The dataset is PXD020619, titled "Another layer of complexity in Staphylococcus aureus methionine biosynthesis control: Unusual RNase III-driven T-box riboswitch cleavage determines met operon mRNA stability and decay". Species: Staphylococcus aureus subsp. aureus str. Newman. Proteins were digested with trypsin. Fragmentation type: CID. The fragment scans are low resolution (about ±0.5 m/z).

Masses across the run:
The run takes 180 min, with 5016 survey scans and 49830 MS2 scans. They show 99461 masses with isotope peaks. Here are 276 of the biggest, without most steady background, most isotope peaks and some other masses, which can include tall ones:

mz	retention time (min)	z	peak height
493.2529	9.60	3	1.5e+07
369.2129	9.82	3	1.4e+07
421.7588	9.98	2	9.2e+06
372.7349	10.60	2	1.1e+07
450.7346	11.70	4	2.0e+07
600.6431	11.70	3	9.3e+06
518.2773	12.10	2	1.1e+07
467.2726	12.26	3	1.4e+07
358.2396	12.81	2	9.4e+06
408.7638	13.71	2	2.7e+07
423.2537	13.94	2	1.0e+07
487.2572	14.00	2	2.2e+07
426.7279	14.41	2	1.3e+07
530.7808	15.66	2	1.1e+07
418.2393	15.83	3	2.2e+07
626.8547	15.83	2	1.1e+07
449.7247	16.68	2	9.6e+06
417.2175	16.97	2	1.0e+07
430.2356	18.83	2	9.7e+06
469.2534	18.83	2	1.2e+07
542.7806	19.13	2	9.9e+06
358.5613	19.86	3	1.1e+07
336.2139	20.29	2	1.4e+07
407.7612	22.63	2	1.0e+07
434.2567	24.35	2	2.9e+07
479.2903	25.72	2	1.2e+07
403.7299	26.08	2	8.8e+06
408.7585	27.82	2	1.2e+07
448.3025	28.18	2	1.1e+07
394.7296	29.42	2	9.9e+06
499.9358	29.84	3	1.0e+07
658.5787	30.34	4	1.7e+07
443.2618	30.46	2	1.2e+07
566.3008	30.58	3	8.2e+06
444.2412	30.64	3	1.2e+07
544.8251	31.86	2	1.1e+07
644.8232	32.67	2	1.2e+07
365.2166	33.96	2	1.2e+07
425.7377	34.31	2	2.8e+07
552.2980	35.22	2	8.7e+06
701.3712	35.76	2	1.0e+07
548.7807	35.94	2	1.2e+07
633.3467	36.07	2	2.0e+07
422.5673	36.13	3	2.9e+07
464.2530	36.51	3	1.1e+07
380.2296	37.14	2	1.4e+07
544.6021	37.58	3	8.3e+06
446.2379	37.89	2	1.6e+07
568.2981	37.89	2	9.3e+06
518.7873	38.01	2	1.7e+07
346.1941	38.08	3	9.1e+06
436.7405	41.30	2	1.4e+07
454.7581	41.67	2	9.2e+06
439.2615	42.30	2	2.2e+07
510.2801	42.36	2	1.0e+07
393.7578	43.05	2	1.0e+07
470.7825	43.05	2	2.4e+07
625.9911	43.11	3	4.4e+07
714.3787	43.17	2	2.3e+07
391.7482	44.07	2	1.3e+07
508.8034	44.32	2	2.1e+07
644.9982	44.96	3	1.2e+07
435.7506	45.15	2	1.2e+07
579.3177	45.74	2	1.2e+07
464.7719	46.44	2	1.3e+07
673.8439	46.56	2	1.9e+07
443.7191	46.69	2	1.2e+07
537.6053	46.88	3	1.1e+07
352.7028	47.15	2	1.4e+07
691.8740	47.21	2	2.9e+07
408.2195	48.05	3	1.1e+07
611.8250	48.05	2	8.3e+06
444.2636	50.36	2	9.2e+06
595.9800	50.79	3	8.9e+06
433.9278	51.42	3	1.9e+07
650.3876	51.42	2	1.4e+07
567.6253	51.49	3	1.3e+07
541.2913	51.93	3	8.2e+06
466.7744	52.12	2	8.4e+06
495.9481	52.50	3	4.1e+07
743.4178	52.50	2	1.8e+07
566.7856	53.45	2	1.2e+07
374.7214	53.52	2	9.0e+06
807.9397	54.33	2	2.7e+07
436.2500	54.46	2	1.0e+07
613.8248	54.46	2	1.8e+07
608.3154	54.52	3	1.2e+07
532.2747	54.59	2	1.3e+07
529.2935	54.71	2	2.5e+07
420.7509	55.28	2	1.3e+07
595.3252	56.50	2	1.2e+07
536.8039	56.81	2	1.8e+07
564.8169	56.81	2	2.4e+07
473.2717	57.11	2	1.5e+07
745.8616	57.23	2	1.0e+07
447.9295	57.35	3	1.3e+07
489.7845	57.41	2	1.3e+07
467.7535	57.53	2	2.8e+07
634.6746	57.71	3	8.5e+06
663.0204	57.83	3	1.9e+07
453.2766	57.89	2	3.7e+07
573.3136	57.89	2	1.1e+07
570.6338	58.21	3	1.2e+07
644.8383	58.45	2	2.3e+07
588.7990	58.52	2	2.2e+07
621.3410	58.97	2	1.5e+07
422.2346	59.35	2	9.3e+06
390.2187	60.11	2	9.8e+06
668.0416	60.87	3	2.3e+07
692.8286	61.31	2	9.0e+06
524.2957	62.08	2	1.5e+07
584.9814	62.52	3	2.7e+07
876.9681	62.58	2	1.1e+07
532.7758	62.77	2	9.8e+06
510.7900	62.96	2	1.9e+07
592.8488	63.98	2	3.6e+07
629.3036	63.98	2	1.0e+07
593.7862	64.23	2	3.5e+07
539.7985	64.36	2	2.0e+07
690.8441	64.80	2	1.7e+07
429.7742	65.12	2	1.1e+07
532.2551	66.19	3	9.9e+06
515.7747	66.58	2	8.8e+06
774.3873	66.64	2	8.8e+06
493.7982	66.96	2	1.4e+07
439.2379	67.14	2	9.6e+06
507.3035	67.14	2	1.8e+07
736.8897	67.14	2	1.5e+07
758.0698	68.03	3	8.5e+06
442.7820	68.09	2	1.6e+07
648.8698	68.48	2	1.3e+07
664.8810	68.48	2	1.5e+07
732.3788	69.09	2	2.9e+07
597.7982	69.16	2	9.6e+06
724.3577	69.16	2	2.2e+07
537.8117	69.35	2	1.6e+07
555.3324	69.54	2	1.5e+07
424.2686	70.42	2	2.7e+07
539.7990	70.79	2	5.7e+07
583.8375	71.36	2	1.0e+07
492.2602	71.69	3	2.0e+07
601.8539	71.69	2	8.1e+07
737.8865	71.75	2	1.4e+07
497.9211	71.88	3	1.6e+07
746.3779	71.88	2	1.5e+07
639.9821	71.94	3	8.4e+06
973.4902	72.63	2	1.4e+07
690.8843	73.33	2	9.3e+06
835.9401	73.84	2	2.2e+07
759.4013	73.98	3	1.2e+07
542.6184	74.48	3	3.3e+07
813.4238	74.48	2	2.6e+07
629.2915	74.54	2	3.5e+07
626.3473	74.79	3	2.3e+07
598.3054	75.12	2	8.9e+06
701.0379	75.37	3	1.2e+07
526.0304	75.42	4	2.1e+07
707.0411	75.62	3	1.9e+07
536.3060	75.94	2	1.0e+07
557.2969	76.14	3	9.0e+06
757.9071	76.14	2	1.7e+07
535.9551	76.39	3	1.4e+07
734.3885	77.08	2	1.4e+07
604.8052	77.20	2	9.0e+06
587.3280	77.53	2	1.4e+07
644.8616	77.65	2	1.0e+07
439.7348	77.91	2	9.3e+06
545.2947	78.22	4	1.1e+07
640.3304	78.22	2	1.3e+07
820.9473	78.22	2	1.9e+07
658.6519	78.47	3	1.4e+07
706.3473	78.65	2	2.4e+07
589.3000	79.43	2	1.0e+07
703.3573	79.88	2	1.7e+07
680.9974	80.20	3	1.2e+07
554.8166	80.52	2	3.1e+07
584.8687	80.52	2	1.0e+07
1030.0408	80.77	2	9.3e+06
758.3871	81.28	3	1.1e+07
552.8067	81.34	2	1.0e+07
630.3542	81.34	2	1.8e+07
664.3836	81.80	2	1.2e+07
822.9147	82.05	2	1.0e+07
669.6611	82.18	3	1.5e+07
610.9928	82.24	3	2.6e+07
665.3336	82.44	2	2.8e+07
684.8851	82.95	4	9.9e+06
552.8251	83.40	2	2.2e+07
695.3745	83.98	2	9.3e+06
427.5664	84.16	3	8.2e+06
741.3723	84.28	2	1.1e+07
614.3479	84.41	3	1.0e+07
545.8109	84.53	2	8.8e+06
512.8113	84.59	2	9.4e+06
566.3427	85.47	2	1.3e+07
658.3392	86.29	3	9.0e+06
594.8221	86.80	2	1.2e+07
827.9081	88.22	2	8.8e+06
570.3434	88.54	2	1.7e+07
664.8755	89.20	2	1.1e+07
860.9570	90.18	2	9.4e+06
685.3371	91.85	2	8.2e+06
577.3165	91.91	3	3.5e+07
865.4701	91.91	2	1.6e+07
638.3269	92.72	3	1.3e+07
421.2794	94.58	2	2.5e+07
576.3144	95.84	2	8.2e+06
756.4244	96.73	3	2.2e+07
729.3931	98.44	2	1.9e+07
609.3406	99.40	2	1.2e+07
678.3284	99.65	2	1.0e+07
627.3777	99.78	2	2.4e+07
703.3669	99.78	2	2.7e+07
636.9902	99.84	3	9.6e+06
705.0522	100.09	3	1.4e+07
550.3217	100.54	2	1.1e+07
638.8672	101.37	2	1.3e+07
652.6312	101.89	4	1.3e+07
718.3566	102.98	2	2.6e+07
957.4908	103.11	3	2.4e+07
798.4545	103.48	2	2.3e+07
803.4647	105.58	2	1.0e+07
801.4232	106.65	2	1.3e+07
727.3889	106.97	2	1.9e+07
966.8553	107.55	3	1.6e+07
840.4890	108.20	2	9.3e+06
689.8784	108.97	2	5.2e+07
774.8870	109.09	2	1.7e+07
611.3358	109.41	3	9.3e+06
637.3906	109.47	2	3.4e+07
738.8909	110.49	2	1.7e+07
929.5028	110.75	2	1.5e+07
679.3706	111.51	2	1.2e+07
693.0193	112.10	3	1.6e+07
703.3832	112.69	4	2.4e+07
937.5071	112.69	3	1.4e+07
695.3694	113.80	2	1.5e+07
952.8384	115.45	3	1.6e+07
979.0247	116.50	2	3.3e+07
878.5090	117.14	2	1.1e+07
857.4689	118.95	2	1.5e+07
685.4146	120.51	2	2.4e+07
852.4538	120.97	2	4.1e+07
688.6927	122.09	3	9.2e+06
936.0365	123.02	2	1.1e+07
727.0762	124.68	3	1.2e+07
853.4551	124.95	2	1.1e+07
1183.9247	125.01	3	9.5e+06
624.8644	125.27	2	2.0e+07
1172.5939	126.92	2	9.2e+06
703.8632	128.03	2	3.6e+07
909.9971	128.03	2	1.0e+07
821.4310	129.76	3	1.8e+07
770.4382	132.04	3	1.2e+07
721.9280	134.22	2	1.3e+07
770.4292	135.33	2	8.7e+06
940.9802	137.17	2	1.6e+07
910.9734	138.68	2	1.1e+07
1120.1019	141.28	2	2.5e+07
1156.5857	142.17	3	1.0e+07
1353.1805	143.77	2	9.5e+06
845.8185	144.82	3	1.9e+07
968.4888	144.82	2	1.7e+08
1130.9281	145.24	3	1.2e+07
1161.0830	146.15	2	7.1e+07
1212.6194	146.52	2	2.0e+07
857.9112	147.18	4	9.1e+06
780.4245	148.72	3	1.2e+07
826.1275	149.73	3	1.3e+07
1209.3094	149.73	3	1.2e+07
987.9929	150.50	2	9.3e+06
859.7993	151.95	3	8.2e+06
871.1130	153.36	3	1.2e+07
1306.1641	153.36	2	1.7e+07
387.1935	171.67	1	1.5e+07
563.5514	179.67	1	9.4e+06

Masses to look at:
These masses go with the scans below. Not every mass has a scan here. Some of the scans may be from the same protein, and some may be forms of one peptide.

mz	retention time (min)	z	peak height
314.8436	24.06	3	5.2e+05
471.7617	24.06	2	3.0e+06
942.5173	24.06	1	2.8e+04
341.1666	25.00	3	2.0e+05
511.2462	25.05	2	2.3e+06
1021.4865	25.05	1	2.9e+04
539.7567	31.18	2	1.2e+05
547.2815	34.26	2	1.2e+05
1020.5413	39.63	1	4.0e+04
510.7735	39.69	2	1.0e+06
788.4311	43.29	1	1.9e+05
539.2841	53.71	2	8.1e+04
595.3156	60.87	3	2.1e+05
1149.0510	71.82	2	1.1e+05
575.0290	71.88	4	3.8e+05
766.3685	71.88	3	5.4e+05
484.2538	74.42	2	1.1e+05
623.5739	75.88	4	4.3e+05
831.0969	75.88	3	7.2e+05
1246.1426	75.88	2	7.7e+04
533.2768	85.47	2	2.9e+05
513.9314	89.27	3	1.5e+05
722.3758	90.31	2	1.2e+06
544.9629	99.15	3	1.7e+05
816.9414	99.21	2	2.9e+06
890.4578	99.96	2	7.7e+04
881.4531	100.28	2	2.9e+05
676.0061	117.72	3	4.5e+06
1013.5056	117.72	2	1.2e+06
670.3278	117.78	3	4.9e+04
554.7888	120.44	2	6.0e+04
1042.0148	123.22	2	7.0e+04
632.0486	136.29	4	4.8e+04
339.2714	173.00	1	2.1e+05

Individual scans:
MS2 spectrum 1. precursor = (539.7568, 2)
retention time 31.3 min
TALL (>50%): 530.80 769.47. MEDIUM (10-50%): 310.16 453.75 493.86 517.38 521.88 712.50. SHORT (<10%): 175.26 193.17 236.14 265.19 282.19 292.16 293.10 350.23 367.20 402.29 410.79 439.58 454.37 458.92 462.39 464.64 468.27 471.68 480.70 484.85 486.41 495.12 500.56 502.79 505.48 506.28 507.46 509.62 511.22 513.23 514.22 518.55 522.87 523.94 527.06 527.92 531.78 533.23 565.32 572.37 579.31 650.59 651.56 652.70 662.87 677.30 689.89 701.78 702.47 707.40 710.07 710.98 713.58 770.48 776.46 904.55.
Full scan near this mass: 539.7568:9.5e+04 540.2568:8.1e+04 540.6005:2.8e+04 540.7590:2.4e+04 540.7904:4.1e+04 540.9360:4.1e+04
Fragment ions: {"402.29": "y3+ +VQR", "565.32": "y4+ +Y", "712.50": "y5+ +F", "769.47": "y6+ +G", "453.75": "y7++ +H", "310.16": "b2+ +[Carbamidomethyl]-DH", "367.20": "b3+ +G", "514.22": "b4+ +F", "677.30": "b5+ +Y", "776.46": "b6+ +V", "904.55": "b7+ +Q", "292.16": "b2-H2O+", "282.19": "a2+", "530.80": "precursor-H2O++", "713.58": "y5+ iso1", "770.48": "y6+ iso1"}
Likeliest peptide: [Carbamidomethyl]-DHGFYVQR
Confidence: 70%
Alternative assignments: D[Carbamidomethyl]HGFYVQR - 15%
These differ only in where the modification sits.
From: Uncharacterized protein (NWMN_0347, A0A0H3K6W6)

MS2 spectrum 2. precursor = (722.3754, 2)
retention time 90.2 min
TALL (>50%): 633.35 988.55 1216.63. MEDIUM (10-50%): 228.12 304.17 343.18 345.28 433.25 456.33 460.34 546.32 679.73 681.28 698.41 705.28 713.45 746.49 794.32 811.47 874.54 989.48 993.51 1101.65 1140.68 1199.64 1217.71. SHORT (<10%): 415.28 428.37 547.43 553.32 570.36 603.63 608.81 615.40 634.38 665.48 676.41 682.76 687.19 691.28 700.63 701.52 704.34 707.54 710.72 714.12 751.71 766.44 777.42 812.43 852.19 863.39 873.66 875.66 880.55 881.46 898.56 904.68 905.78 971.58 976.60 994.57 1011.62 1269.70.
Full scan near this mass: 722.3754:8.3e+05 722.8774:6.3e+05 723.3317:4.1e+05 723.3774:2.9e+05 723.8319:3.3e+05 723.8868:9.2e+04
Fragment ions: {"304.17": "y2+ +ER", "433.25": "y3+ +E", "546.32": "y4+ +L", "633.35": "y5+ +S", "746.49": "y6+ +L", "874.54": "y7+ +Q", "988.55": "y8+ +N", "1101.65": "y9+ +I", "1216.63": "y10+ +D", "608.81": "y10++", "665.48": "y11++ +L", "228.12": "b2+ +[Carbamidomethyl]-GL", "343.18": "b3+ +D", "456.33": "b4+ +I", "570.36": "b5+ +N", "698.41": "b6+ +Q", "811.47": "b7+ +L", "898.56": "b8+ +S", "1011.62": "b9+ +L", "1140.68": "b10+ +E", "1269.70": "b11+ +E", "415.28": "y3-H2O+", "615.40": "y5-H2O+", "971.58": "y8-NH3+", "1199.64": "y10-NH3+", "553.32": "b5-NH3+", "681.28": "b6-NH3+", "880.55": "b8-H2O+", "881.46": "b8-NH3+", "993.51": "b9-H2O+", "428.37": "a4+", "713.45": "precursor-H2O++", "547.43": "y4+ iso1", "634.38": "y5+ iso1", "812.43": "b7+ iso1", "875.66": "y7+ iso1", "989.48": "y8+ iso1", "1217.71": "y10+ iso1"}
Likeliest peptide: [Carbamidomethyl]-GLDINQLSLEER
Confidence: 75%
Alternative assignments: [Carbamidomethyl]-GLDINQISLEER - 5%
These differ only by I and L, which have the same mass.
From: Pyridoxal 5'-phosphate synthase subunit PdxS (pdxS, A6QEH1)

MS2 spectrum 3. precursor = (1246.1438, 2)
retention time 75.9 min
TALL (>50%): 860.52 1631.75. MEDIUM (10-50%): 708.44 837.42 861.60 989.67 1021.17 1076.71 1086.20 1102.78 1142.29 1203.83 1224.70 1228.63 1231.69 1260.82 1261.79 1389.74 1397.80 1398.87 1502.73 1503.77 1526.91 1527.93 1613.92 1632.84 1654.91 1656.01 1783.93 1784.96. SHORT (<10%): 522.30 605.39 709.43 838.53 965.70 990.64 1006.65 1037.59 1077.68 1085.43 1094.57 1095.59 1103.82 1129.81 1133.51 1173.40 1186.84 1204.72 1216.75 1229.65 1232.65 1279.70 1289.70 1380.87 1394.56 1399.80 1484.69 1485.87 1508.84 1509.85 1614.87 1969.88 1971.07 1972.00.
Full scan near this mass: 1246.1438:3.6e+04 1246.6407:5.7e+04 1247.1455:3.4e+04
Fragment ions: {"605.39": "y5+", "860.52": "y8+ +PGT", "989.67": "y9+ +E", "1102.78": "y10+ +I", "1203.83": "y11+ +T", "1260.82": "y12+ +G", "1397.80": "y13+ +H", "1526.91": "y14+ +E", "1654.91": "y15+ +K", "1783.93": "y16+ +E", "1969.88": "y17+ +W", "1021.17": "y18++ +A", "1142.29": "y20++ +IE", "522.30": "b5+", "708.44": "b6+ +W", "837.42": "b7+ +E", "965.70": "b8+ +K", "1094.57": "b9+ +E", "1231.69": "b10+ +H", "1389.74": "b12+ +GT", "1502.73": "b13+ +I", "1631.75": "b14+ +E", "1186.84": "y11-NH3+", "1380.87": "y13-NH3+", "1508.84": "y14-H2O+", "1484.69": "b13-H2O+", "1485.87": "b13-NH3+", "1613.92": "b14-H2O+", "1076.71": "b9-H2O+ or y19-H2O++", "709.43": "b6+ iso1", "838.53": "b7+ iso1", "861.60": "y8+ iso1", "990.64": "y9+ iso1", "1095.59": "b9+ iso1", "1103.82": "y10+ iso1", "1204.72": "y11+ iso1", "1232.65": "b10+ iso1", "1261.79": "y12+ iso1", "1398.87": "y13+ iso1", "1503.77": "b13+ iso1", "1527.93": "y14+ iso1", "1632.84": "b14+ iso1", "1656.01": "y15+ iso1", "1784.96": "y16+ iso1", "1971.07": "y17+ iso1"}
Likeliest peptide: AHIEAWEKEHGTIEPGTFVALR
Confidence: 99%
Alternative assignments: none in contention
From: Uncharacterized protein (NWMN_0347, A0A0H3K6W6)

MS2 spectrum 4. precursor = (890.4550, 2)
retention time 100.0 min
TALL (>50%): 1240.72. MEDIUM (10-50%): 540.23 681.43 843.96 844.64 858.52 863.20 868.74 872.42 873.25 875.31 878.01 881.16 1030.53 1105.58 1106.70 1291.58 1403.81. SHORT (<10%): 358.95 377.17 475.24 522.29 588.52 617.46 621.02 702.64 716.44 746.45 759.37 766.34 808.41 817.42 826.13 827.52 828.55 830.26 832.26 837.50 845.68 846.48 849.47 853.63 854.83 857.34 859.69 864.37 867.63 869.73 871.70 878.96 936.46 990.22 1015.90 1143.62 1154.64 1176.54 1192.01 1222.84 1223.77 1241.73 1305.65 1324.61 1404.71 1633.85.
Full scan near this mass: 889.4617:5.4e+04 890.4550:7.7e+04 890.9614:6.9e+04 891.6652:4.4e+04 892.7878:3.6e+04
Fragment ions: {"475.24": "y4+", "588.52": "y5+ +L", "716.44": "y6+ +Q", "844.64": "y7+ +Q", "1030.53": "y8+ +W", "1143.62": "y9+ +L", "1240.72": "y10+ +P", "621.02": "y10++", "1403.81": "y11+ +Y", "702.64": "y11++", "766.34": "y12++ +Q", "817.42": "y13++ +T", "377.17": "b3+ +M[Oxidation]TQ", "540.23": "b4+ +Y", "936.46": "b7+ +PLW", "1305.65": "b10+ +QQL", "1633.85": "b13+ +NTL", "827.52": "y7-NH3+", "1222.84": "y10-H2O+", "1223.77": "y10-NH3+", "522.29": "b4-H2O+", "845.68": "y7+ iso1", "1241.73": "y10+ iso1", "1404.71": "y11+ iso1"}
Likeliest peptide: M[Oxidation]TQYPLWQQLNTLK
Confidence: 99%
Alternative assignments: none in contention
From: Uncharacterized protein (NWMN_0347, A0A0H3K6W6)

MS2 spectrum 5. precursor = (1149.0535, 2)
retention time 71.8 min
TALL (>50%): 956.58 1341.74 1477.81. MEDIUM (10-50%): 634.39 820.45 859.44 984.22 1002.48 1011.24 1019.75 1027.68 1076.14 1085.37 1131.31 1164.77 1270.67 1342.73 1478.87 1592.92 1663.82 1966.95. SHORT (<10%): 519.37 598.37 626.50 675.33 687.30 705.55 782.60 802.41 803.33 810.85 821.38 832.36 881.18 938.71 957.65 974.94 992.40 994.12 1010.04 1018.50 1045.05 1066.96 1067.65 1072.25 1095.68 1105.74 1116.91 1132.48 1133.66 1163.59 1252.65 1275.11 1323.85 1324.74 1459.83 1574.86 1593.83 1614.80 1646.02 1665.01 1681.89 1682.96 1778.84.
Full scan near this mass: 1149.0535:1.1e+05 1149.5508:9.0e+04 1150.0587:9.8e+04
Fragment ions: {"956.58": "y9+", "1027.68": "y10+ +A", "1164.77": "y11+ +H", "1477.81": "y14+ +GQQ", "1592.92": "y15+ +N[Deamidated]", "1778.84": "y17+ +DA", "1011.24": "y19++ +NK", "519.37": "b4+", "634.39": "b5+ +D", "705.55": "b6+ +A", "820.45": "b7+ +N[Deamidated]", "1270.67": "b11+", "1341.74": "b12+ +A", "1681.89": "b15+ +PGW", "1966.95": "b18+ +GLD", "984.22": "b18++", "1019.75": "b19++ +A", "598.37": "y6-H2O+", "938.71": "y9-H2O+", "1459.83": "y14-H2O+", "1574.86": "y15-H2O+", "1646.02": "y16-H2O+", "687.30": "b6-H2O+", "802.41": "b7-H2O+", "859.44": "b8-H2O+", "1252.65": "b11-H2O+", "1324.74": "b12-NH3+", "1663.82": "y16+ or b15-H2O+", "821.38": "b7+ iso1", "957.65": "y9+ iso1", "1342.73": "b12+ iso1", "1478.87": "y14+ iso1", "1593.83": "y15+ iso1", "1682.96": "b15+ iso1"}
Likeliest peptide: FENKDAN[Deamidated]GQQHAPGWGLDALK
Confidence: 99%
Alternative assignments: none in contention
From: Uncharacterized protein (NWMN_0347, A0A0H3K6W6)

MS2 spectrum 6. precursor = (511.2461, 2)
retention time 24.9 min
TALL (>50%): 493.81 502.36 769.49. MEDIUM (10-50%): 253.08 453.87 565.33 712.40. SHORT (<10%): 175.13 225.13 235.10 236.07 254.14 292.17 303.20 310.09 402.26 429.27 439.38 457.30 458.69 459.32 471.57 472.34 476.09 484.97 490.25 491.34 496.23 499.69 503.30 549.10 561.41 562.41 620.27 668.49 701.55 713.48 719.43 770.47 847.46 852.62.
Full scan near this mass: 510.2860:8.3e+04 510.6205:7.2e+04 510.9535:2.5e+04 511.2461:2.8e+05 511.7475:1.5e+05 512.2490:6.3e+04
Fragment ions: {"175.13": "y1+ +R", "303.20": "y2+ +Q", "402.26": "y3+ +V", "565.33": "y4+ +Y", "712.40": "y5+ +F", "769.49": "y6+ +G", "453.87": "y7++ +H", "253.08": "b2+ +DH", "310.09": "b3+ +G", "457.30": "b4+ +F", "620.27": "b5+ +Y", "235.10": "b2-H2O+", "236.07": "b2-NH3+", "292.17": "b3-H2O+", "225.13": "a2+", "502.36": "precursor-H2O++", "713.48": "y5+ iso1", "770.47": "y6+ iso1"}
Likeliest peptide: DHGFYVQR
Confidence: 99%
Alternative assignments: none in contention
From: Uncharacterized protein (NWMN_0347, A0A0H3K6W6)

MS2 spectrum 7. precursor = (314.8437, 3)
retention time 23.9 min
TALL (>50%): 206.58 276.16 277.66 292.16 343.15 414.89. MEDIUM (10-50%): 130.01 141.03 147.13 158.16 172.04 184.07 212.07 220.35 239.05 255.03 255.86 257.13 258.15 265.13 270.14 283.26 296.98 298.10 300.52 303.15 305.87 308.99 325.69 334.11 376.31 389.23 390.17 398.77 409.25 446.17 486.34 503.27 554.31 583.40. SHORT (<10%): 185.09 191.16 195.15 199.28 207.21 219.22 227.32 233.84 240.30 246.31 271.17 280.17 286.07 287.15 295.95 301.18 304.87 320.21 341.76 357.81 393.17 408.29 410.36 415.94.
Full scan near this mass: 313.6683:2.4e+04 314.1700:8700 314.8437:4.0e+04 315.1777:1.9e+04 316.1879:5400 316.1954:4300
Fragment ions: {"147.13": "y1+ +K", "276.16": "y2+ +E", "389.23": "y3+ +I", "195.15": "y3++", "503.27": "y4+ +N", "343.15": "b2+ +RW", "554.31": "b4+ +PN", "277.66": "b4++", "334.11": "b5++ +I", "398.77": "b6++ +E", "258.15": "y2-H2O+", "308.99": "precursor-H2O+++"}
Likeliest peptide: RWPNIEK
Confidence: 95%
Alternative assignments: none in contention
From: Uncharacterized protein (NWMN_0347, A0A0H3K6W6)

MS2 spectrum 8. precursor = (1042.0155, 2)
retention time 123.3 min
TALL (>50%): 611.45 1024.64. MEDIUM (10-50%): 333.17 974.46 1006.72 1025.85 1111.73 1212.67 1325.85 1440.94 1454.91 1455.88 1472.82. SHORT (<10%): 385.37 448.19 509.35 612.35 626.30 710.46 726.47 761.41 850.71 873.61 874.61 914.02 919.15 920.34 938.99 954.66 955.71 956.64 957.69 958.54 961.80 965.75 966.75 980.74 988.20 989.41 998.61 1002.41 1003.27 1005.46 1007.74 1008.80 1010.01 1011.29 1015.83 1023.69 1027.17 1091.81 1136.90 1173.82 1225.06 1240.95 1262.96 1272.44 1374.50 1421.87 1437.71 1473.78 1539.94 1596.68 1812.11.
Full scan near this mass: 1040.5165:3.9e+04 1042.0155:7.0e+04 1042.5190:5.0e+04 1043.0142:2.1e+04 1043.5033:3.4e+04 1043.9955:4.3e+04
Fragment ions: {"385.37": "y3+ +IPR", "611.45": "y5+ +PE", "726.47": "y6+ +D", "873.61": "y7+ +F", "974.46": "y8+ +T", "1111.73": "y9+ +H", "1212.67": "y10+ +T", "1325.85": "y11+ +L", "1440.94": "y12+ +D", "1539.94": "y13+ +V", "914.02": "y15++ +TW", "1472.82": "b12+", "1812.11": "b15+ +PEI", "957.69": "y8-NH3+", "626.30": "b5-NH3+", "954.66": "b8-H2O+", "1091.81": "b9-H2O+", "1454.91": "b12-H2O+", "1455.88": "b12-NH3+", "612.35": "y5+ iso1", "1473.78": "b12+ iso1"}
Likeliest peptide: [Carbamidomethyl]-QATWVDLTHTFDPEIPR
Confidence: 65%
Alternative assignments: none in contention
From: Uncharacterized protein (NWMN_0347, A0A0H3K6W6), if the peptide is right

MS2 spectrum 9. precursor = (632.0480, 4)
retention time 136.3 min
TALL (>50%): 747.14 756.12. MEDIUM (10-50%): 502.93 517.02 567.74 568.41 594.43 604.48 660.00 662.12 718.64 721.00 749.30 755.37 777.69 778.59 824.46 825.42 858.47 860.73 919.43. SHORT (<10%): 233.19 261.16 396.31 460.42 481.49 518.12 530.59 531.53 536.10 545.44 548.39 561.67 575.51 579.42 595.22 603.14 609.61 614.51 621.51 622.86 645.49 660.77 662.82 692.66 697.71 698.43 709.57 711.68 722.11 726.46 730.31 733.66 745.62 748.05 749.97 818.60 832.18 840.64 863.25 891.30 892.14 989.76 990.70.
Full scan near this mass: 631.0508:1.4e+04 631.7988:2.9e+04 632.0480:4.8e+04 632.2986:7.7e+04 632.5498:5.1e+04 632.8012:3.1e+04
Fragment ions: none made
Likeliest peptide: none found

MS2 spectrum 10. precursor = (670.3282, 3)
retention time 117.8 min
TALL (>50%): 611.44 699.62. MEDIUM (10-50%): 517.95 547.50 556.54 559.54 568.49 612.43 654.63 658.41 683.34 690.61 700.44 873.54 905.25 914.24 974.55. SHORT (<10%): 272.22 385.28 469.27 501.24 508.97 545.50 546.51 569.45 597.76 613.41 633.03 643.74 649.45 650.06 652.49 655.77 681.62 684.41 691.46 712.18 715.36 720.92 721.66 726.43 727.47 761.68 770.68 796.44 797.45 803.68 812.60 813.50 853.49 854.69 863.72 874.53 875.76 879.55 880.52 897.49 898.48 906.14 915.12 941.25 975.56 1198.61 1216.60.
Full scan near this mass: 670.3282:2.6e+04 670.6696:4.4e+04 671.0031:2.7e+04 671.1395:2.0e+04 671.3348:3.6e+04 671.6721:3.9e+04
Fragment ions: {"272.22": "y2+ +PR", "385.28": "y3+ +I", "611.44": "y5+ +PE", "726.43": "y6+ +D", "873.54": "y7+ +F", "974.55": "y8+ +T", "556.54": "y9++ +H", "720.92": "y12++ +DLT", "770.68": "y13++ +V", "863.72": "y14++ +W", "914.24": "y15++ +T", "699.62": "b12++", "547.50": "y9-H2O++", "654.63": "y11-H2O++", "612.43": "y5+ iso1", "727.47": "y6+ iso1", "874.53": "y7+ iso1", "975.56": "y8+ iso1"}
Likeliest peptide: [Gln->pyro-Glu]-QATWVDLTHTFDPEIPR
Confidence: 99%
Alternative assignments: none in contention
From: Uncharacterized protein (NWMN_0347, A0A0H3K6W6)

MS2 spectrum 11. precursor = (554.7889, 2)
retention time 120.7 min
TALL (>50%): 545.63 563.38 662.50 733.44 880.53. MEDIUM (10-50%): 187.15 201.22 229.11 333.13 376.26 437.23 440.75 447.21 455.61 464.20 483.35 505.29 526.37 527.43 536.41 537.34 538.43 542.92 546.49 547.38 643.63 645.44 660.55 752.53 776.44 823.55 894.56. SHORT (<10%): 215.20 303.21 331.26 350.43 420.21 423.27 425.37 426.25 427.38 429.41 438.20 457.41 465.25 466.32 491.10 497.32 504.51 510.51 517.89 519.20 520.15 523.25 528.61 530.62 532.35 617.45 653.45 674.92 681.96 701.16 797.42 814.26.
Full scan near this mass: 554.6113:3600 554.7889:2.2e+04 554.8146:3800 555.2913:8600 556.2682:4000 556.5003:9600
Fragment ions: {"333.13": "y3+ +DAK", "464.20": "y4+ +M", "563.38": "y5+ +V", "662.50": "y6+ +V", "733.44": "y7+ +A", "880.53": "y8+ +F", "440.75": "y8++", "497.32": "y9++ +L", "229.11": "b2+ +DL", "376.26": "b3+ +F", "447.21": "b4+ +A", "645.44": "b6+ +VV", "776.44": "b7+ +M", "429.41": "b4-H2O+", "201.22": "a2+", "617.45": "a6+", "545.63": "precursor-H2O++"}
Likeliest peptide: DLFAVVMDAK
Confidence: 99%
Alternative assignments: none in contention
From: Penicillin-binding protein 1 (pbpA, A0A0H3K8A4)

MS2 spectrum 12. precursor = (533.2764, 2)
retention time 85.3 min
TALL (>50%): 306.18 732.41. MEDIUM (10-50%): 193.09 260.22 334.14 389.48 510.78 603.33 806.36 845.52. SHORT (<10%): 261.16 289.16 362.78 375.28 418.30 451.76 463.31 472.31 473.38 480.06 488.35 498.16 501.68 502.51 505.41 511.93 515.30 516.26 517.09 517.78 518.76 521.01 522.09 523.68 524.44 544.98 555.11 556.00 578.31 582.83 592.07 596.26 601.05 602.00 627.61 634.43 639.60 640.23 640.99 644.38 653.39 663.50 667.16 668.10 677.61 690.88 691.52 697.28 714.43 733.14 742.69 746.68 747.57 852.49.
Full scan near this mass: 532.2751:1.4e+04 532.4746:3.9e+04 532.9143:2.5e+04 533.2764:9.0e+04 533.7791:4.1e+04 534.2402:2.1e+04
Fragment ions: {"260.22": "y2+ +LK", "375.28": "y3+ +D", "488.35": "y4+ +I", "603.33": "y5+ +D", "732.41": "y6+ +E", "845.52": "y7+ +L", "334.14": "b2+ +[Carbamidomethyl]-YL", "463.31": "b3+ +E", "578.31": "b4+ +D", "806.36": "b6+ +ID", "714.43": "y6-H2O+", "193.09": "a1+", "306.18": "a2+"}
Likeliest peptide: [Carbamidomethyl]-YLEDIDLK
Confidence: 70%
Alternative assignments: none in contention
From: Uncharacterized protein (NWMN_0347, A0A0H3K6W6), if the peptide is right

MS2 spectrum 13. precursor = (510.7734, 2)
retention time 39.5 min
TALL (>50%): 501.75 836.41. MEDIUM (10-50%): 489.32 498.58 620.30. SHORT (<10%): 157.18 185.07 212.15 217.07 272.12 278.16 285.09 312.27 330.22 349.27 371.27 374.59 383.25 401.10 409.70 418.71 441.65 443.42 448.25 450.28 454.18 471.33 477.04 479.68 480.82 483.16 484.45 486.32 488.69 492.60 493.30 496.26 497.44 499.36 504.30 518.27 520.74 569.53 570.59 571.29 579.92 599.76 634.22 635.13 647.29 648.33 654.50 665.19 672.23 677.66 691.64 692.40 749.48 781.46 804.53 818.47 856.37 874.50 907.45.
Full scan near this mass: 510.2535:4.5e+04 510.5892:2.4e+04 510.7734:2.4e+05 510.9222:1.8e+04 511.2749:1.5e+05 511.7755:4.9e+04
Fragment ions: {"278.16": "y2+ +MK", "349.27": "y3+ +A", "450.28": "y4+ +T", "620.30": "y6+ +LG", "749.48": "y7+ +E", "836.41": "y8+ +S", "418.71": "y8++", "907.45": "y9+ +A", "185.07": "b2+ +LA", "401.10": "b4+ +SE", "571.29": "b6+ +LG", "874.50": "b9+ +TAM", "489.32": "y5-H2O+", "818.47": "y8-H2O+", "409.70": "y8-H2O++", "383.25": "b4-H2O+", "496.26": "b5-H2O+", "856.37": "b9-H2O+", "157.18": "a2+", "486.32": "a5+", "501.75": "precursor-H2O++"}
Likeliest peptide: LASELGTAMK
Confidence: 99%
Alternative assignments: none in contention
From: Pyridoxal 5'-phosphate synthase subunit PdxS (pdxS, A6QEH1)

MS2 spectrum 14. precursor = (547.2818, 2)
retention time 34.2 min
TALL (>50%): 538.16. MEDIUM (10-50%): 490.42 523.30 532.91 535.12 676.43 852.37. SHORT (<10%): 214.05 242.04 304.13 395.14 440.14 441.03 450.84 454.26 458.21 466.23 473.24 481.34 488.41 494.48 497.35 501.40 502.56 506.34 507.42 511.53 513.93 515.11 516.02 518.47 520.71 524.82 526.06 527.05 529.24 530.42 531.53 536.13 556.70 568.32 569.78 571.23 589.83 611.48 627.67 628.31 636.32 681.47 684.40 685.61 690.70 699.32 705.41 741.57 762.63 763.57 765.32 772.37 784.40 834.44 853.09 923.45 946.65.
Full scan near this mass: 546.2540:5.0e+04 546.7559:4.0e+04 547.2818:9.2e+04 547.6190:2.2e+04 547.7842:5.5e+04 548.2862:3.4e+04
Fragment ions: {"466.23": "y4+", "523.30": "y5+ +G", "636.32": "y6+ +L", "765.32": "y7+ +E", "852.37": "y8+ +S", "923.45": "y9+ +A", "242.04": "b2+ +[Carbamidomethyl]-LA", "458.21": "b4+ +SE", "571.23": "b5+ +L", "628.31": "b6+ +G", "834.44": "y8-H2O+", "440.14": "b4-H2O+", "214.05": "a2+", "772.37": "a8+", "538.16": "precursor-H2O++"}
Likeliest peptide: [Carbamidomethyl]-LASELGTAM[Oxidation]K
Confidence: 70%
Alternative assignments: none in contention
From: Pyridoxal 5'-phosphate synthase subunit PdxS (pdxS, A6QEH1), if the peptide is right

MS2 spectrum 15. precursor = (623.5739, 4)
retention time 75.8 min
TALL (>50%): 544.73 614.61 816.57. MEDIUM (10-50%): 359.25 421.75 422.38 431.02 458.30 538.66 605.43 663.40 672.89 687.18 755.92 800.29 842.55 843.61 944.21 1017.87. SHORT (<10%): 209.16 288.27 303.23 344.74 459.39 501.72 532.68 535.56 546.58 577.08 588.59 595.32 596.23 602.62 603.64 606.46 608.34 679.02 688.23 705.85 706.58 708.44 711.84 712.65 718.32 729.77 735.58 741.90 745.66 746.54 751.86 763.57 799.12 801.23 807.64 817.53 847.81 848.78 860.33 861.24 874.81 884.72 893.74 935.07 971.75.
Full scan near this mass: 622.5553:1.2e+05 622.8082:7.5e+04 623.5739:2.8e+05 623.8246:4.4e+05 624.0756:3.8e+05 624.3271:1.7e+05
Fragment ions: {"288.27": "y2+ +LR", "359.25": "y3+ +A", "458.30": "y4+ +V", "605.43": "y5+ +F", "706.58": "y6+ +T", "763.57": "y7+ +G", "431.02": "y8++ +P", "602.62": "y11++ +TIE", "209.16": "b2+ +AH", "708.44": "b6+", "751.86": "b13++", "816.57": "b14++ +E", "544.73": "b14+++", "893.74": "b16++ +PG", "596.23": "b16+++", "944.21": "b17++ +T", "1017.87": "b18++ +F", "842.55": "y8-H2O+", "935.07": "b17-H2O++", "459.39": "y4+ iso1", "606.46": "y5+ iso1", "843.61": "y8-H2O+ iso1"}
Likeliest peptide: AHIEAWEKEHGTIEPGTFVALR
Confidence: 99%
Alternative assignments: none in contention
From: Uncharacterized protein (NWMN_0347, A0A0H3K6W6)

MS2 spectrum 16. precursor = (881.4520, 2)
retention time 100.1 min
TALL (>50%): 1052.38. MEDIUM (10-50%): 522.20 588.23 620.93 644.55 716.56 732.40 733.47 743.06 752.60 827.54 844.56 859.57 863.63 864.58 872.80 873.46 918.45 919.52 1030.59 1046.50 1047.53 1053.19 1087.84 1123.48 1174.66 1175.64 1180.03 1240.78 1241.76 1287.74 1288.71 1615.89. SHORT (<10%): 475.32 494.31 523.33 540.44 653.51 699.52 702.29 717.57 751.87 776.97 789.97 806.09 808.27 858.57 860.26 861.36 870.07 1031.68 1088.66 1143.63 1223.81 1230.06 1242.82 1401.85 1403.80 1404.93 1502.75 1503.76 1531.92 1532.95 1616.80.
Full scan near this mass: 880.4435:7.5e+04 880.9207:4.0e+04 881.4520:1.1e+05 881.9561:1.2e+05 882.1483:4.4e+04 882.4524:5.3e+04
Against scan 4, this peptide measures about 18.01 Da lighter. Recurring here: scan 4's y4+, y6+, y7+, y8+, y9+, y10+, y10++ and y11+. Moved by the same mass: that scan's b4+ to 522.20, b7+ to 918.45, b10+ to 1287.74, b13+ to 1615.89.
Fragment ions: {"475.32": "y4+", "716.56": "y6+ +QL", "844.56": "y7+ +Q", "1030.59": "y8+ +W", "1143.63": "y9+ +L", "1240.78": "y10+ +P", "620.93": "y10++", "1403.80": "y11+ +Y", "1531.92": "y12+ +Q", "522.20": "b4+", "732.40": "b6+ +PL", "918.45": "b7+ +W", "1046.50": "b8+ +Q", "1174.66": "b9+ +Q", "1287.74": "b10+ +L", "1401.85": "b11+ +N", "1502.75": "b12+ +T", "1615.89": "b13+ +L", "699.52": "y6-NH3+", "827.54": "y7-NH3+", "1223.81": "y10-NH3+", "494.31": "a4+", "872.80": "precursor-H2O++", "523.33": "b4+ iso1", "717.57": "y6+ iso1", "733.47": "b6+ iso1", "919.52": "b7+ iso1", "1031.68": "y8+ iso1", "1047.53": "b8+ iso1", "1175.64": "b9+ iso1", "1241.76": "y10+ iso1", "1288.71": "b10+ iso1", "1404.93": "y11+ iso1", "1503.76": "b12+ iso1", "1532.95": "y12+ iso1", "1616.80": "b13+ iso1"}
Likeliest peptide: M[Oxidation]T[Dehydrated]QYPLWQQLNTLK
Confidence: 90%
Alternative assignments: none in contention
From: Uncharacterized protein (NWMN_0347, A0A0H3K6W6)

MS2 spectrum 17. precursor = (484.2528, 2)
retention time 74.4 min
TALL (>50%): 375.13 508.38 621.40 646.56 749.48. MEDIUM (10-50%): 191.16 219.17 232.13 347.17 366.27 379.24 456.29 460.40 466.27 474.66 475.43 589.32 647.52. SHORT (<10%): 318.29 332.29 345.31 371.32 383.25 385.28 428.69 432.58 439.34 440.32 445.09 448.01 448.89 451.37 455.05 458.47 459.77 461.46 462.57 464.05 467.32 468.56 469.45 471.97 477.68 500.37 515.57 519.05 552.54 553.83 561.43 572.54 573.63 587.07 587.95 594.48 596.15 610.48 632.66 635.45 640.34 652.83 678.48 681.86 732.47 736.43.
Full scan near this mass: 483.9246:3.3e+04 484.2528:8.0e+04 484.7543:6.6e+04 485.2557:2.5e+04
Fragment ions: {"232.13": "y2+ +GR", "379.24": "y3+ +F", "508.38": "y4+ +E", "621.40": "y5+ +I", "749.48": "y6+ +Q", "375.13": "y6++", "448.89": "y7++ +F", "219.17": "b2+ +AF", "347.17": "b3+ +Q", "460.40": "b4+ +I", "589.32": "b5+ +E", "736.43": "b6+ +F", "732.47": "y6-NH3+", "191.16": "a2+", "475.43": "precursor-H2O++", "461.46": "b4+ iso1"}
Likeliest peptide: AFQIEFGR
Confidence: 99%
Alternative assignments: none in contention
From: Penicillin-binding protein 1 (pbpA, A0A0H3K8A4)

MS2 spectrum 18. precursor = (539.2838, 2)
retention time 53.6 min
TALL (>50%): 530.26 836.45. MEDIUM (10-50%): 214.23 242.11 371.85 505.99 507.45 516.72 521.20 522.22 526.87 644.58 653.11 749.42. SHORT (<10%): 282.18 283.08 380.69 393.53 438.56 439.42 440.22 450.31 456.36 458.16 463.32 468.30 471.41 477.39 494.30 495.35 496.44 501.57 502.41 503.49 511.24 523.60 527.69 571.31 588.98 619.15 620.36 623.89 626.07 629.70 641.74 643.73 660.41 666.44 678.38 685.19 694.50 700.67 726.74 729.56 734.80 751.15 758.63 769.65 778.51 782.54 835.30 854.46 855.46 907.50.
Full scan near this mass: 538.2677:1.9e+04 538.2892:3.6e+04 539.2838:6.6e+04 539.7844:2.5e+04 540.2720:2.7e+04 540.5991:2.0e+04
Against scan 13, this peptide measures about 57.02 Da heavier. Shared peaks include that scan's y4+, y6+, y7+, y8+ and y9+. Shifted by that mass: scan 13's b2+ to 242.11, b4+ to 458.16.
Fragment ions: {"450.31": "y4+", "507.45": "y5+ +G", "620.36": "y6+ +L", "749.42": "y7+ +E", "836.45": "y8+ +S", "907.50": "y9+ +A", "242.11": "b2+ +[Carbamidomethyl]-LA", "458.16": "b4+ +SE", "571.31": "b5+ +L", "214.23": "a2+", "530.26": "precursor-H2O++"}
Likeliest peptide: [Carbamidomethyl]-LASELGTAMK
Confidence: 85%
Alternative assignments: none in contention
From: Pyridoxal 5'-phosphate synthase subunit PdxS (pdxS, A6QEH1)

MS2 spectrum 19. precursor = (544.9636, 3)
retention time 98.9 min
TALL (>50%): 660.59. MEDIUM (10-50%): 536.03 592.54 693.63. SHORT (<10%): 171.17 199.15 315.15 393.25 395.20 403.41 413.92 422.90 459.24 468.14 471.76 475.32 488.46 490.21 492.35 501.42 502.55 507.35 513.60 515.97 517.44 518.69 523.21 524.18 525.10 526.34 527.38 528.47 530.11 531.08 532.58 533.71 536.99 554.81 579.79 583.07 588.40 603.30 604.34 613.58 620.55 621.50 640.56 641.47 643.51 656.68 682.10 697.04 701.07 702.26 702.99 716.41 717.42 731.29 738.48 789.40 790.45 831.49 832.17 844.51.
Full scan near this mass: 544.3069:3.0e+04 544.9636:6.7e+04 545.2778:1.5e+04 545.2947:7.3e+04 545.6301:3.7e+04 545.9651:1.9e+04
Relative to scan 4, this peptide measures about 147.03 Da lighter. The peaks in common include scan 4's y4+, y5+, y6+ and y7+. Moved by the same mass: that scan's b4+ to 393.25 (b3+ here), b7+ to 789.40 (b6+ here).
Fragment ions: {"475.32": "y4+", "588.40": "y5+ +L", "716.41": "y6+ +Q", "844.51": "y7+ +Q", "422.90": "y7++", "515.97": "y8++ +W", "393.25": "b3+ +TQY", "603.30": "b5+ +PL", "789.40": "b6+ +W", "395.20": "b6++", "459.24": "b7++ +Q", "579.79": "b9++ +QL", "693.63": "y11-H2O++", "604.34": "b5+ iso1", "717.42": "y6+ iso1", "790.45": "b6+ iso1"}
Likeliest peptide: TQYPLWQQLNTLK
Confidence: 99%
Alternative assignments: none in contention
From: Uncharacterized protein (NWMN_0347, A0A0H3K6W6)

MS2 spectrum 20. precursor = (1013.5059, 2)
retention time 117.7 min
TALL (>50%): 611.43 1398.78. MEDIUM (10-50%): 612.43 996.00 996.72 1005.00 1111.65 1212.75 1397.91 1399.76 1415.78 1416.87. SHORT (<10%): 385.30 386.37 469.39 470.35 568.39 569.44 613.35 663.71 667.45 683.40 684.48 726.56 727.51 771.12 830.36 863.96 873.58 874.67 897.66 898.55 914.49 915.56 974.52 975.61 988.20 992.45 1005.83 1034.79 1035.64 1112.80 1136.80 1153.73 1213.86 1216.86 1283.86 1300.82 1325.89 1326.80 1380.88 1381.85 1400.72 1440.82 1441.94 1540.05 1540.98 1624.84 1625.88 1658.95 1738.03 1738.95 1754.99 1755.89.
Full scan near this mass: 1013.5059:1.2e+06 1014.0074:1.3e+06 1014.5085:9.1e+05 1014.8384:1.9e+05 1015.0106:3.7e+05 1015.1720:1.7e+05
Against scan 10, this peptide measures about 17.03 Da heavier. Shared peaks include scan 10's y3+, y5+, y6+, y7+ and y8+.
Fragment ions: {"385.30": "y3+ +IPR", "611.43": "y5+ +PE", "726.56": "y6+ +D", "873.58": "y7+ +F", "974.52": "y8+ +T", "1111.65": "y9+ +H", "1212.75": "y10+ +T", "1325.89": "y11+ +L", "663.71": "y11++", "1440.82": "y12+ +D", "915.56": "b8+", "1153.73": "b10+ +HT", "1300.82": "b11+ +F", "1415.78": "b12+ +D", "1754.99": "b15+ +PEI", "568.39": "b5-H2O+", "569.44": "b5-NH3+", "683.40": "b6-H2O+", "684.48": "b6-NH3+", "898.55": "b8-NH3+", "1035.64": "b9-NH3+", "1398.78": "b12-NH3+", "1624.84": "b14-NH3+", "1738.03": "b15-NH3+", "386.37": "y3+ iso1", "612.43": "y5+ iso1", "727.51": "y6+ iso1", "874.67": "y7+ iso1", "975.61": "y8+ iso1", "1112.80": "y9+ iso1", "1213.86": "y10+ iso1", "1326.80": "y11+ iso1", "1399.76": "b12-NH3+ iso1", "1416.87": "b12+ iso1", "1441.94": "y12+ iso1", "1625.88": "b14-NH3+ iso1", "1738.95": "b15-NH3+ iso1"}
Likeliest peptide: QATWVDLTHTFDPEIPR
Confidence: 99%
Alternative assignments: none in contention
From: Uncharacterized protein (NWMN_0347, A0A0H3K6W6)

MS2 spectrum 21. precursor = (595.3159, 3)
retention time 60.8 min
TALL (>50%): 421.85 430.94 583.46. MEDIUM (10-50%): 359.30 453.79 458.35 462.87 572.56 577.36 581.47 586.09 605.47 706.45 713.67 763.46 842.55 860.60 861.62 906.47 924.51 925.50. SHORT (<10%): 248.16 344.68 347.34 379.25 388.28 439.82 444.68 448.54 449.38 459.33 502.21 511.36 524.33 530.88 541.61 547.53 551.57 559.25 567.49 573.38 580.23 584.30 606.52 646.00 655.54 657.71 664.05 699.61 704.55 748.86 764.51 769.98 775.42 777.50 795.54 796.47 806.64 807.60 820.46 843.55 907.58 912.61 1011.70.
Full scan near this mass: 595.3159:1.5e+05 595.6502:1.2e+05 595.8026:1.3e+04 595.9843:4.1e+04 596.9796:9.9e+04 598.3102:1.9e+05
Relative to scan 15, the neutral mass is about 707.34 Da lighter. Shared peaks include scan 15's y3+, y4+, y5+, y6+, y7+ and y8++. Shifted by that mass, divided by the ion's charge: scan 15's b14++ to 462.87 (b8++ here), b18++ to 664.05 (b12++ here).
Fragment ions: {"359.30": "y3+ +ALR", "458.35": "y4+ +V", "605.47": "y5+ +F", "706.45": "y6+ +T", "763.46": "y7+ +G", "860.60": "y8+ +P", "430.94": "y8++", "699.61": "y13++", "524.33": "b4+", "795.54": "b7+ +GTI", "924.51": "b8+ +E", "462.87": "b8++", "511.36": "b9++ +P", "664.05": "b12++ +GTF", "713.67": "b13++ +V", "842.55": "y8-H2O+", "421.85": "y8-H2O++", "777.50": "b7-H2O+", "906.47": "b8-H2O+", "453.79": "b8-H2O++", "502.21": "b9-H2O++", "581.47": "b11-H2O++ or b5+", "459.33": "y4+ iso1", "606.52": "y5+ iso1", "764.51": "y7+ iso1", "861.62": "y8+ iso1", "907.58": "b8-H2O+ iso1", "925.50": "b8+ iso1"}
Likeliest peptide: EKEHGTIEPGTFVALR
Confidence: 99%
Alternative assignments: none in contention
From: Uncharacterized protein (NWMN_0347, A0A0H3K6W6)

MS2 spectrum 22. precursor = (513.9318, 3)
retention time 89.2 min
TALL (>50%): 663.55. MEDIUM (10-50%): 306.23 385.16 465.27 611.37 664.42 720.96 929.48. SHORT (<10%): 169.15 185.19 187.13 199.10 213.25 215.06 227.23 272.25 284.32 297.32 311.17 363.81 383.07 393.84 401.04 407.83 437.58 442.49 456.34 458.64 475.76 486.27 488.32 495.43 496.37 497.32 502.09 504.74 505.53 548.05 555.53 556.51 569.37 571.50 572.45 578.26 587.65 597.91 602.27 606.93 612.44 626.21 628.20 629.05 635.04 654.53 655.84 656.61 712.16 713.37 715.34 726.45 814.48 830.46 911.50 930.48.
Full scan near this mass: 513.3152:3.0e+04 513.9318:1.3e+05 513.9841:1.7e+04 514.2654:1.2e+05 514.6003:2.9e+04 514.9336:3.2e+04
Compared with scan 20, the neutral mass is about 486.22 Da lighter. Shared peaks include that scan's y3+, y5+, y6+ and y11++. Shifted by that mass: that scan's b11+ to 814.48 (b7+ here), b12+ to 929.48 (b8+ here).
Fragment ions: {"272.25": "y2+ +PR", "385.16": "y3+ +I", "611.37": "y5+ +PE", "306.23": "y5++", "726.45": "y6+ +D", "363.81": "y6++", "606.93": "y10++", "663.55": "y11++ +L", "720.96": "y12++ +D", "215.06": "b2+ +VD", "814.48": "b7+", "929.48": "b8+ +D", "465.27": "b8++", "578.26": "b10++ +PE", "635.04": "b11++ +I", "496.37": "y4-H2O+", "911.50": "b8-H2O+", "456.34": "b8-H2O++", "504.74": "b9-H2O++", "497.32": "y4-H2O+ iso1", "612.44": "y5+ iso1", "930.48": "b8+ iso1"}
Likeliest peptide: VDLTHTFDPEIPR
Confidence: 99%
Alternative assignments: none in contention
From: Uncharacterized protein (NWMN_0347, A0A0H3K6W6)

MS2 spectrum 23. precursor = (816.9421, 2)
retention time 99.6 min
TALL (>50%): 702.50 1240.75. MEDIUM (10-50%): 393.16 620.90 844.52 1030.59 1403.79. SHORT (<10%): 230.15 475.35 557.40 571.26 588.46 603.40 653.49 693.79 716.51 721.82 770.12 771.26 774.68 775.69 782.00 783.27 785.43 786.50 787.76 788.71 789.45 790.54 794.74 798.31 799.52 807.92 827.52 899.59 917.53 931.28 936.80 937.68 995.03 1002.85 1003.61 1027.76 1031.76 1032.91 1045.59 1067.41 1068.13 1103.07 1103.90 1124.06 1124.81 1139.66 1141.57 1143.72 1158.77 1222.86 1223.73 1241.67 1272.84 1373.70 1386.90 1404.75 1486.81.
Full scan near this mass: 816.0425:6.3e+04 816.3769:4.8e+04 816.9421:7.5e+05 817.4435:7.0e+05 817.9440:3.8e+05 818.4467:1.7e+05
The same neutral mass as scan 19, at another charge. The peaks in common include that scan's b3+, b5+, b6+, y4+, y5+, y6+ and y7+.
Fragment ions: {"475.35": "y4+", "588.46": "y5+ +L", "716.51": "y6+ +Q", "844.52": "y7+ +Q", "1030.59": "y8+ +W", "1143.72": "y9+ +L", "1240.75": "y10+ +P", "620.90": "y10++", "1403.79": "y11+ +Y", "702.50": "y11++", "230.15": "b2+ +TQ", "393.16": "b3+ +Y", "603.40": "b5+ +PL", "789.45": "b6+ +W", "917.53": "b7+ +Q", "1045.59": "b8+ +Q", "1158.77": "b9+ +L", "1272.84": "b10+ +N", "1373.70": "b11+ +T", "1486.81": "b12+ +L", "1222.86": "y10-H2O+", "1223.73": "y10-NH3+", "1386.90": "y11-NH3+", "807.92": "precursor-H2O++", "790.54": "b6+ iso1", "1031.76": "y8+ iso1", "1241.67": "y10+ iso1", "1404.75": "y11+ iso1"}
Likeliest peptide: TQYPLWQQLNTLK
Confidence: 99%
Alternative assignments: none in contention
From: Uncharacterized protein (NWMN_0347, A0A0H3K6W6)

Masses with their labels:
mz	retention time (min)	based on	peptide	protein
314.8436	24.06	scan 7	RWPNIEK	Uncharacterized protein (A0A0H3K6W6)
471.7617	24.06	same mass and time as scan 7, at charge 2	RWPNIEK	Uncharacterized protein (A0A0H3K6W6)
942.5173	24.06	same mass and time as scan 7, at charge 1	RWPNIEK	Uncharacterized protein (A0A0H3K6W6)
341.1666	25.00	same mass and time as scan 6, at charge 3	DHGFYVQR	Uncharacterized protein (A0A0H3K6W6)
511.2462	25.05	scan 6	DHGFYVQR	Uncharacterized protein (A0A0H3K6W6)
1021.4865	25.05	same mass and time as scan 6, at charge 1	DHGFYVQR	Uncharacterized protein (A0A0H3K6W6)
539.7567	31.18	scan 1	[Carbamidomethyl]-DHGFYVQR (site uncertain)	Uncharacterized protein (A0A0H3K6W6)
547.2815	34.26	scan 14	[Carbamidomethyl]-LASELGTAM[Oxidation]K (uncertain)	pdxS, if the peptide is right
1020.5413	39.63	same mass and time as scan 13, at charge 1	LASELGTAMK	pdxS
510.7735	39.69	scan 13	LASELGTAMK	pdxS
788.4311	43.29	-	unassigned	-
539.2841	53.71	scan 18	[Carbamidomethyl]-LASELGTAMK	pdxS
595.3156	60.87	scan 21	EKEHGTIEPGTFVALR	Uncharacterized protein (A0A0H3K6W6)
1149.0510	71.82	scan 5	FENKDAN[Deamidated]GQQHAPGWGLDALK	Uncharacterized protein (A0A0H3K6W6)
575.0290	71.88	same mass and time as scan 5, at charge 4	FENKDAN[Deamidated]GQQHAPGWGLDALK	Uncharacterized protein (A0A0H3K6W6)
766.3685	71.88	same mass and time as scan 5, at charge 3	FENKDAN[Deamidated]GQQHAPGWGLDALK	Uncharacterized protein (A0A0H3K6W6)
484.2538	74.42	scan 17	AFQIEFGR	pbpA
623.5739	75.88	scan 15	AHIEAWEKEHGTIEPGTFVALR	Uncharacterized protein (A0A0H3K6W6)
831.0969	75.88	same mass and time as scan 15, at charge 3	AHIEAWEKEHGTIEPGTFVALR	Uncharacterized protein (A0A0H3K6W6)
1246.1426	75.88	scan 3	AHIEAWEKEHGTIEPGTFVALR	Uncharacterized protein (A0A0H3K6W6)
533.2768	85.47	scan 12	[Carbamidomethyl]-YLEDIDLK (uncertain)	Uncharacterized protein (A0A0H3K6W6), if the peptide is right
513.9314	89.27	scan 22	VDLTHTFDPEIPR	Uncharacterized protein (A0A0H3K6W6)
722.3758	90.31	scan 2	[Carbamidomethyl]-GLDINQLSLEER (I or L uncertain)	pdxS
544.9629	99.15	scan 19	TQYPLWQQLNTLK	Uncharacterized protein (A0A0H3K6W6)
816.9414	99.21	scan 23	TQYPLWQQLNTLK	Uncharacterized protein (A0A0H3K6W6)
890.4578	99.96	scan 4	M[Oxidation]TQYPLWQQLNTLK	Uncharacterized protein (A0A0H3K6W6)
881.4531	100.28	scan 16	M[Oxidation]T[Dehydrated]QYPLWQQLNTLK	Uncharacterized protein (A0A0H3K6W6)
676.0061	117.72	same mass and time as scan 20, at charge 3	QATWVDLTHTFDPEIPR	Uncharacterized protein (A0A0H3K6W6)
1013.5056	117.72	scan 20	QATWVDLTHTFDPEIPR	Uncharacterized protein (A0A0H3K6W6)
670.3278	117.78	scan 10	[Gln->pyro-Glu]-QATWVDLTHTFDPEIPR	Uncharacterized protein (A0A0H3K6W6)
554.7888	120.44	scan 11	DLFAVVMDAK	pbpA
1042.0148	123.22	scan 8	[Carbamidomethyl]-QATWVDLTHTFDPEIPR (uncertain)	Uncharacterized protein (A0A0H3K6W6), if the peptide is right
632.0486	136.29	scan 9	unassigned	-
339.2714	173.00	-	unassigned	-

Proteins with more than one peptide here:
- Scans 1, 3, 4, 5, 6, 7, 10, 15, 16, 19, 20, 21, 22 and 23: 9 peptides of Uncharacterized protein (NWMN_0347, A0A0H3K6W6). These scans cover residues 1-31, 48-55, 111-132 and 138-165 of its 250 residues. Scans 8 and 12 may belong here too.
- Scans 2, 13 and 18: 2 peptides of Pyridoxal 5'-phosphate synthase subunit PdxS (pdxS, A6QEH1). These scans cover residues 268-289 of its 295 residues. Scan 14 may belong here too.
- Scans 11 and 17: 2 peptides of Penicillin-binding protein 1 (pbpA, A0A0H3K8A4). These scans cover residues 133-140 and 267-276 of its 744 residues.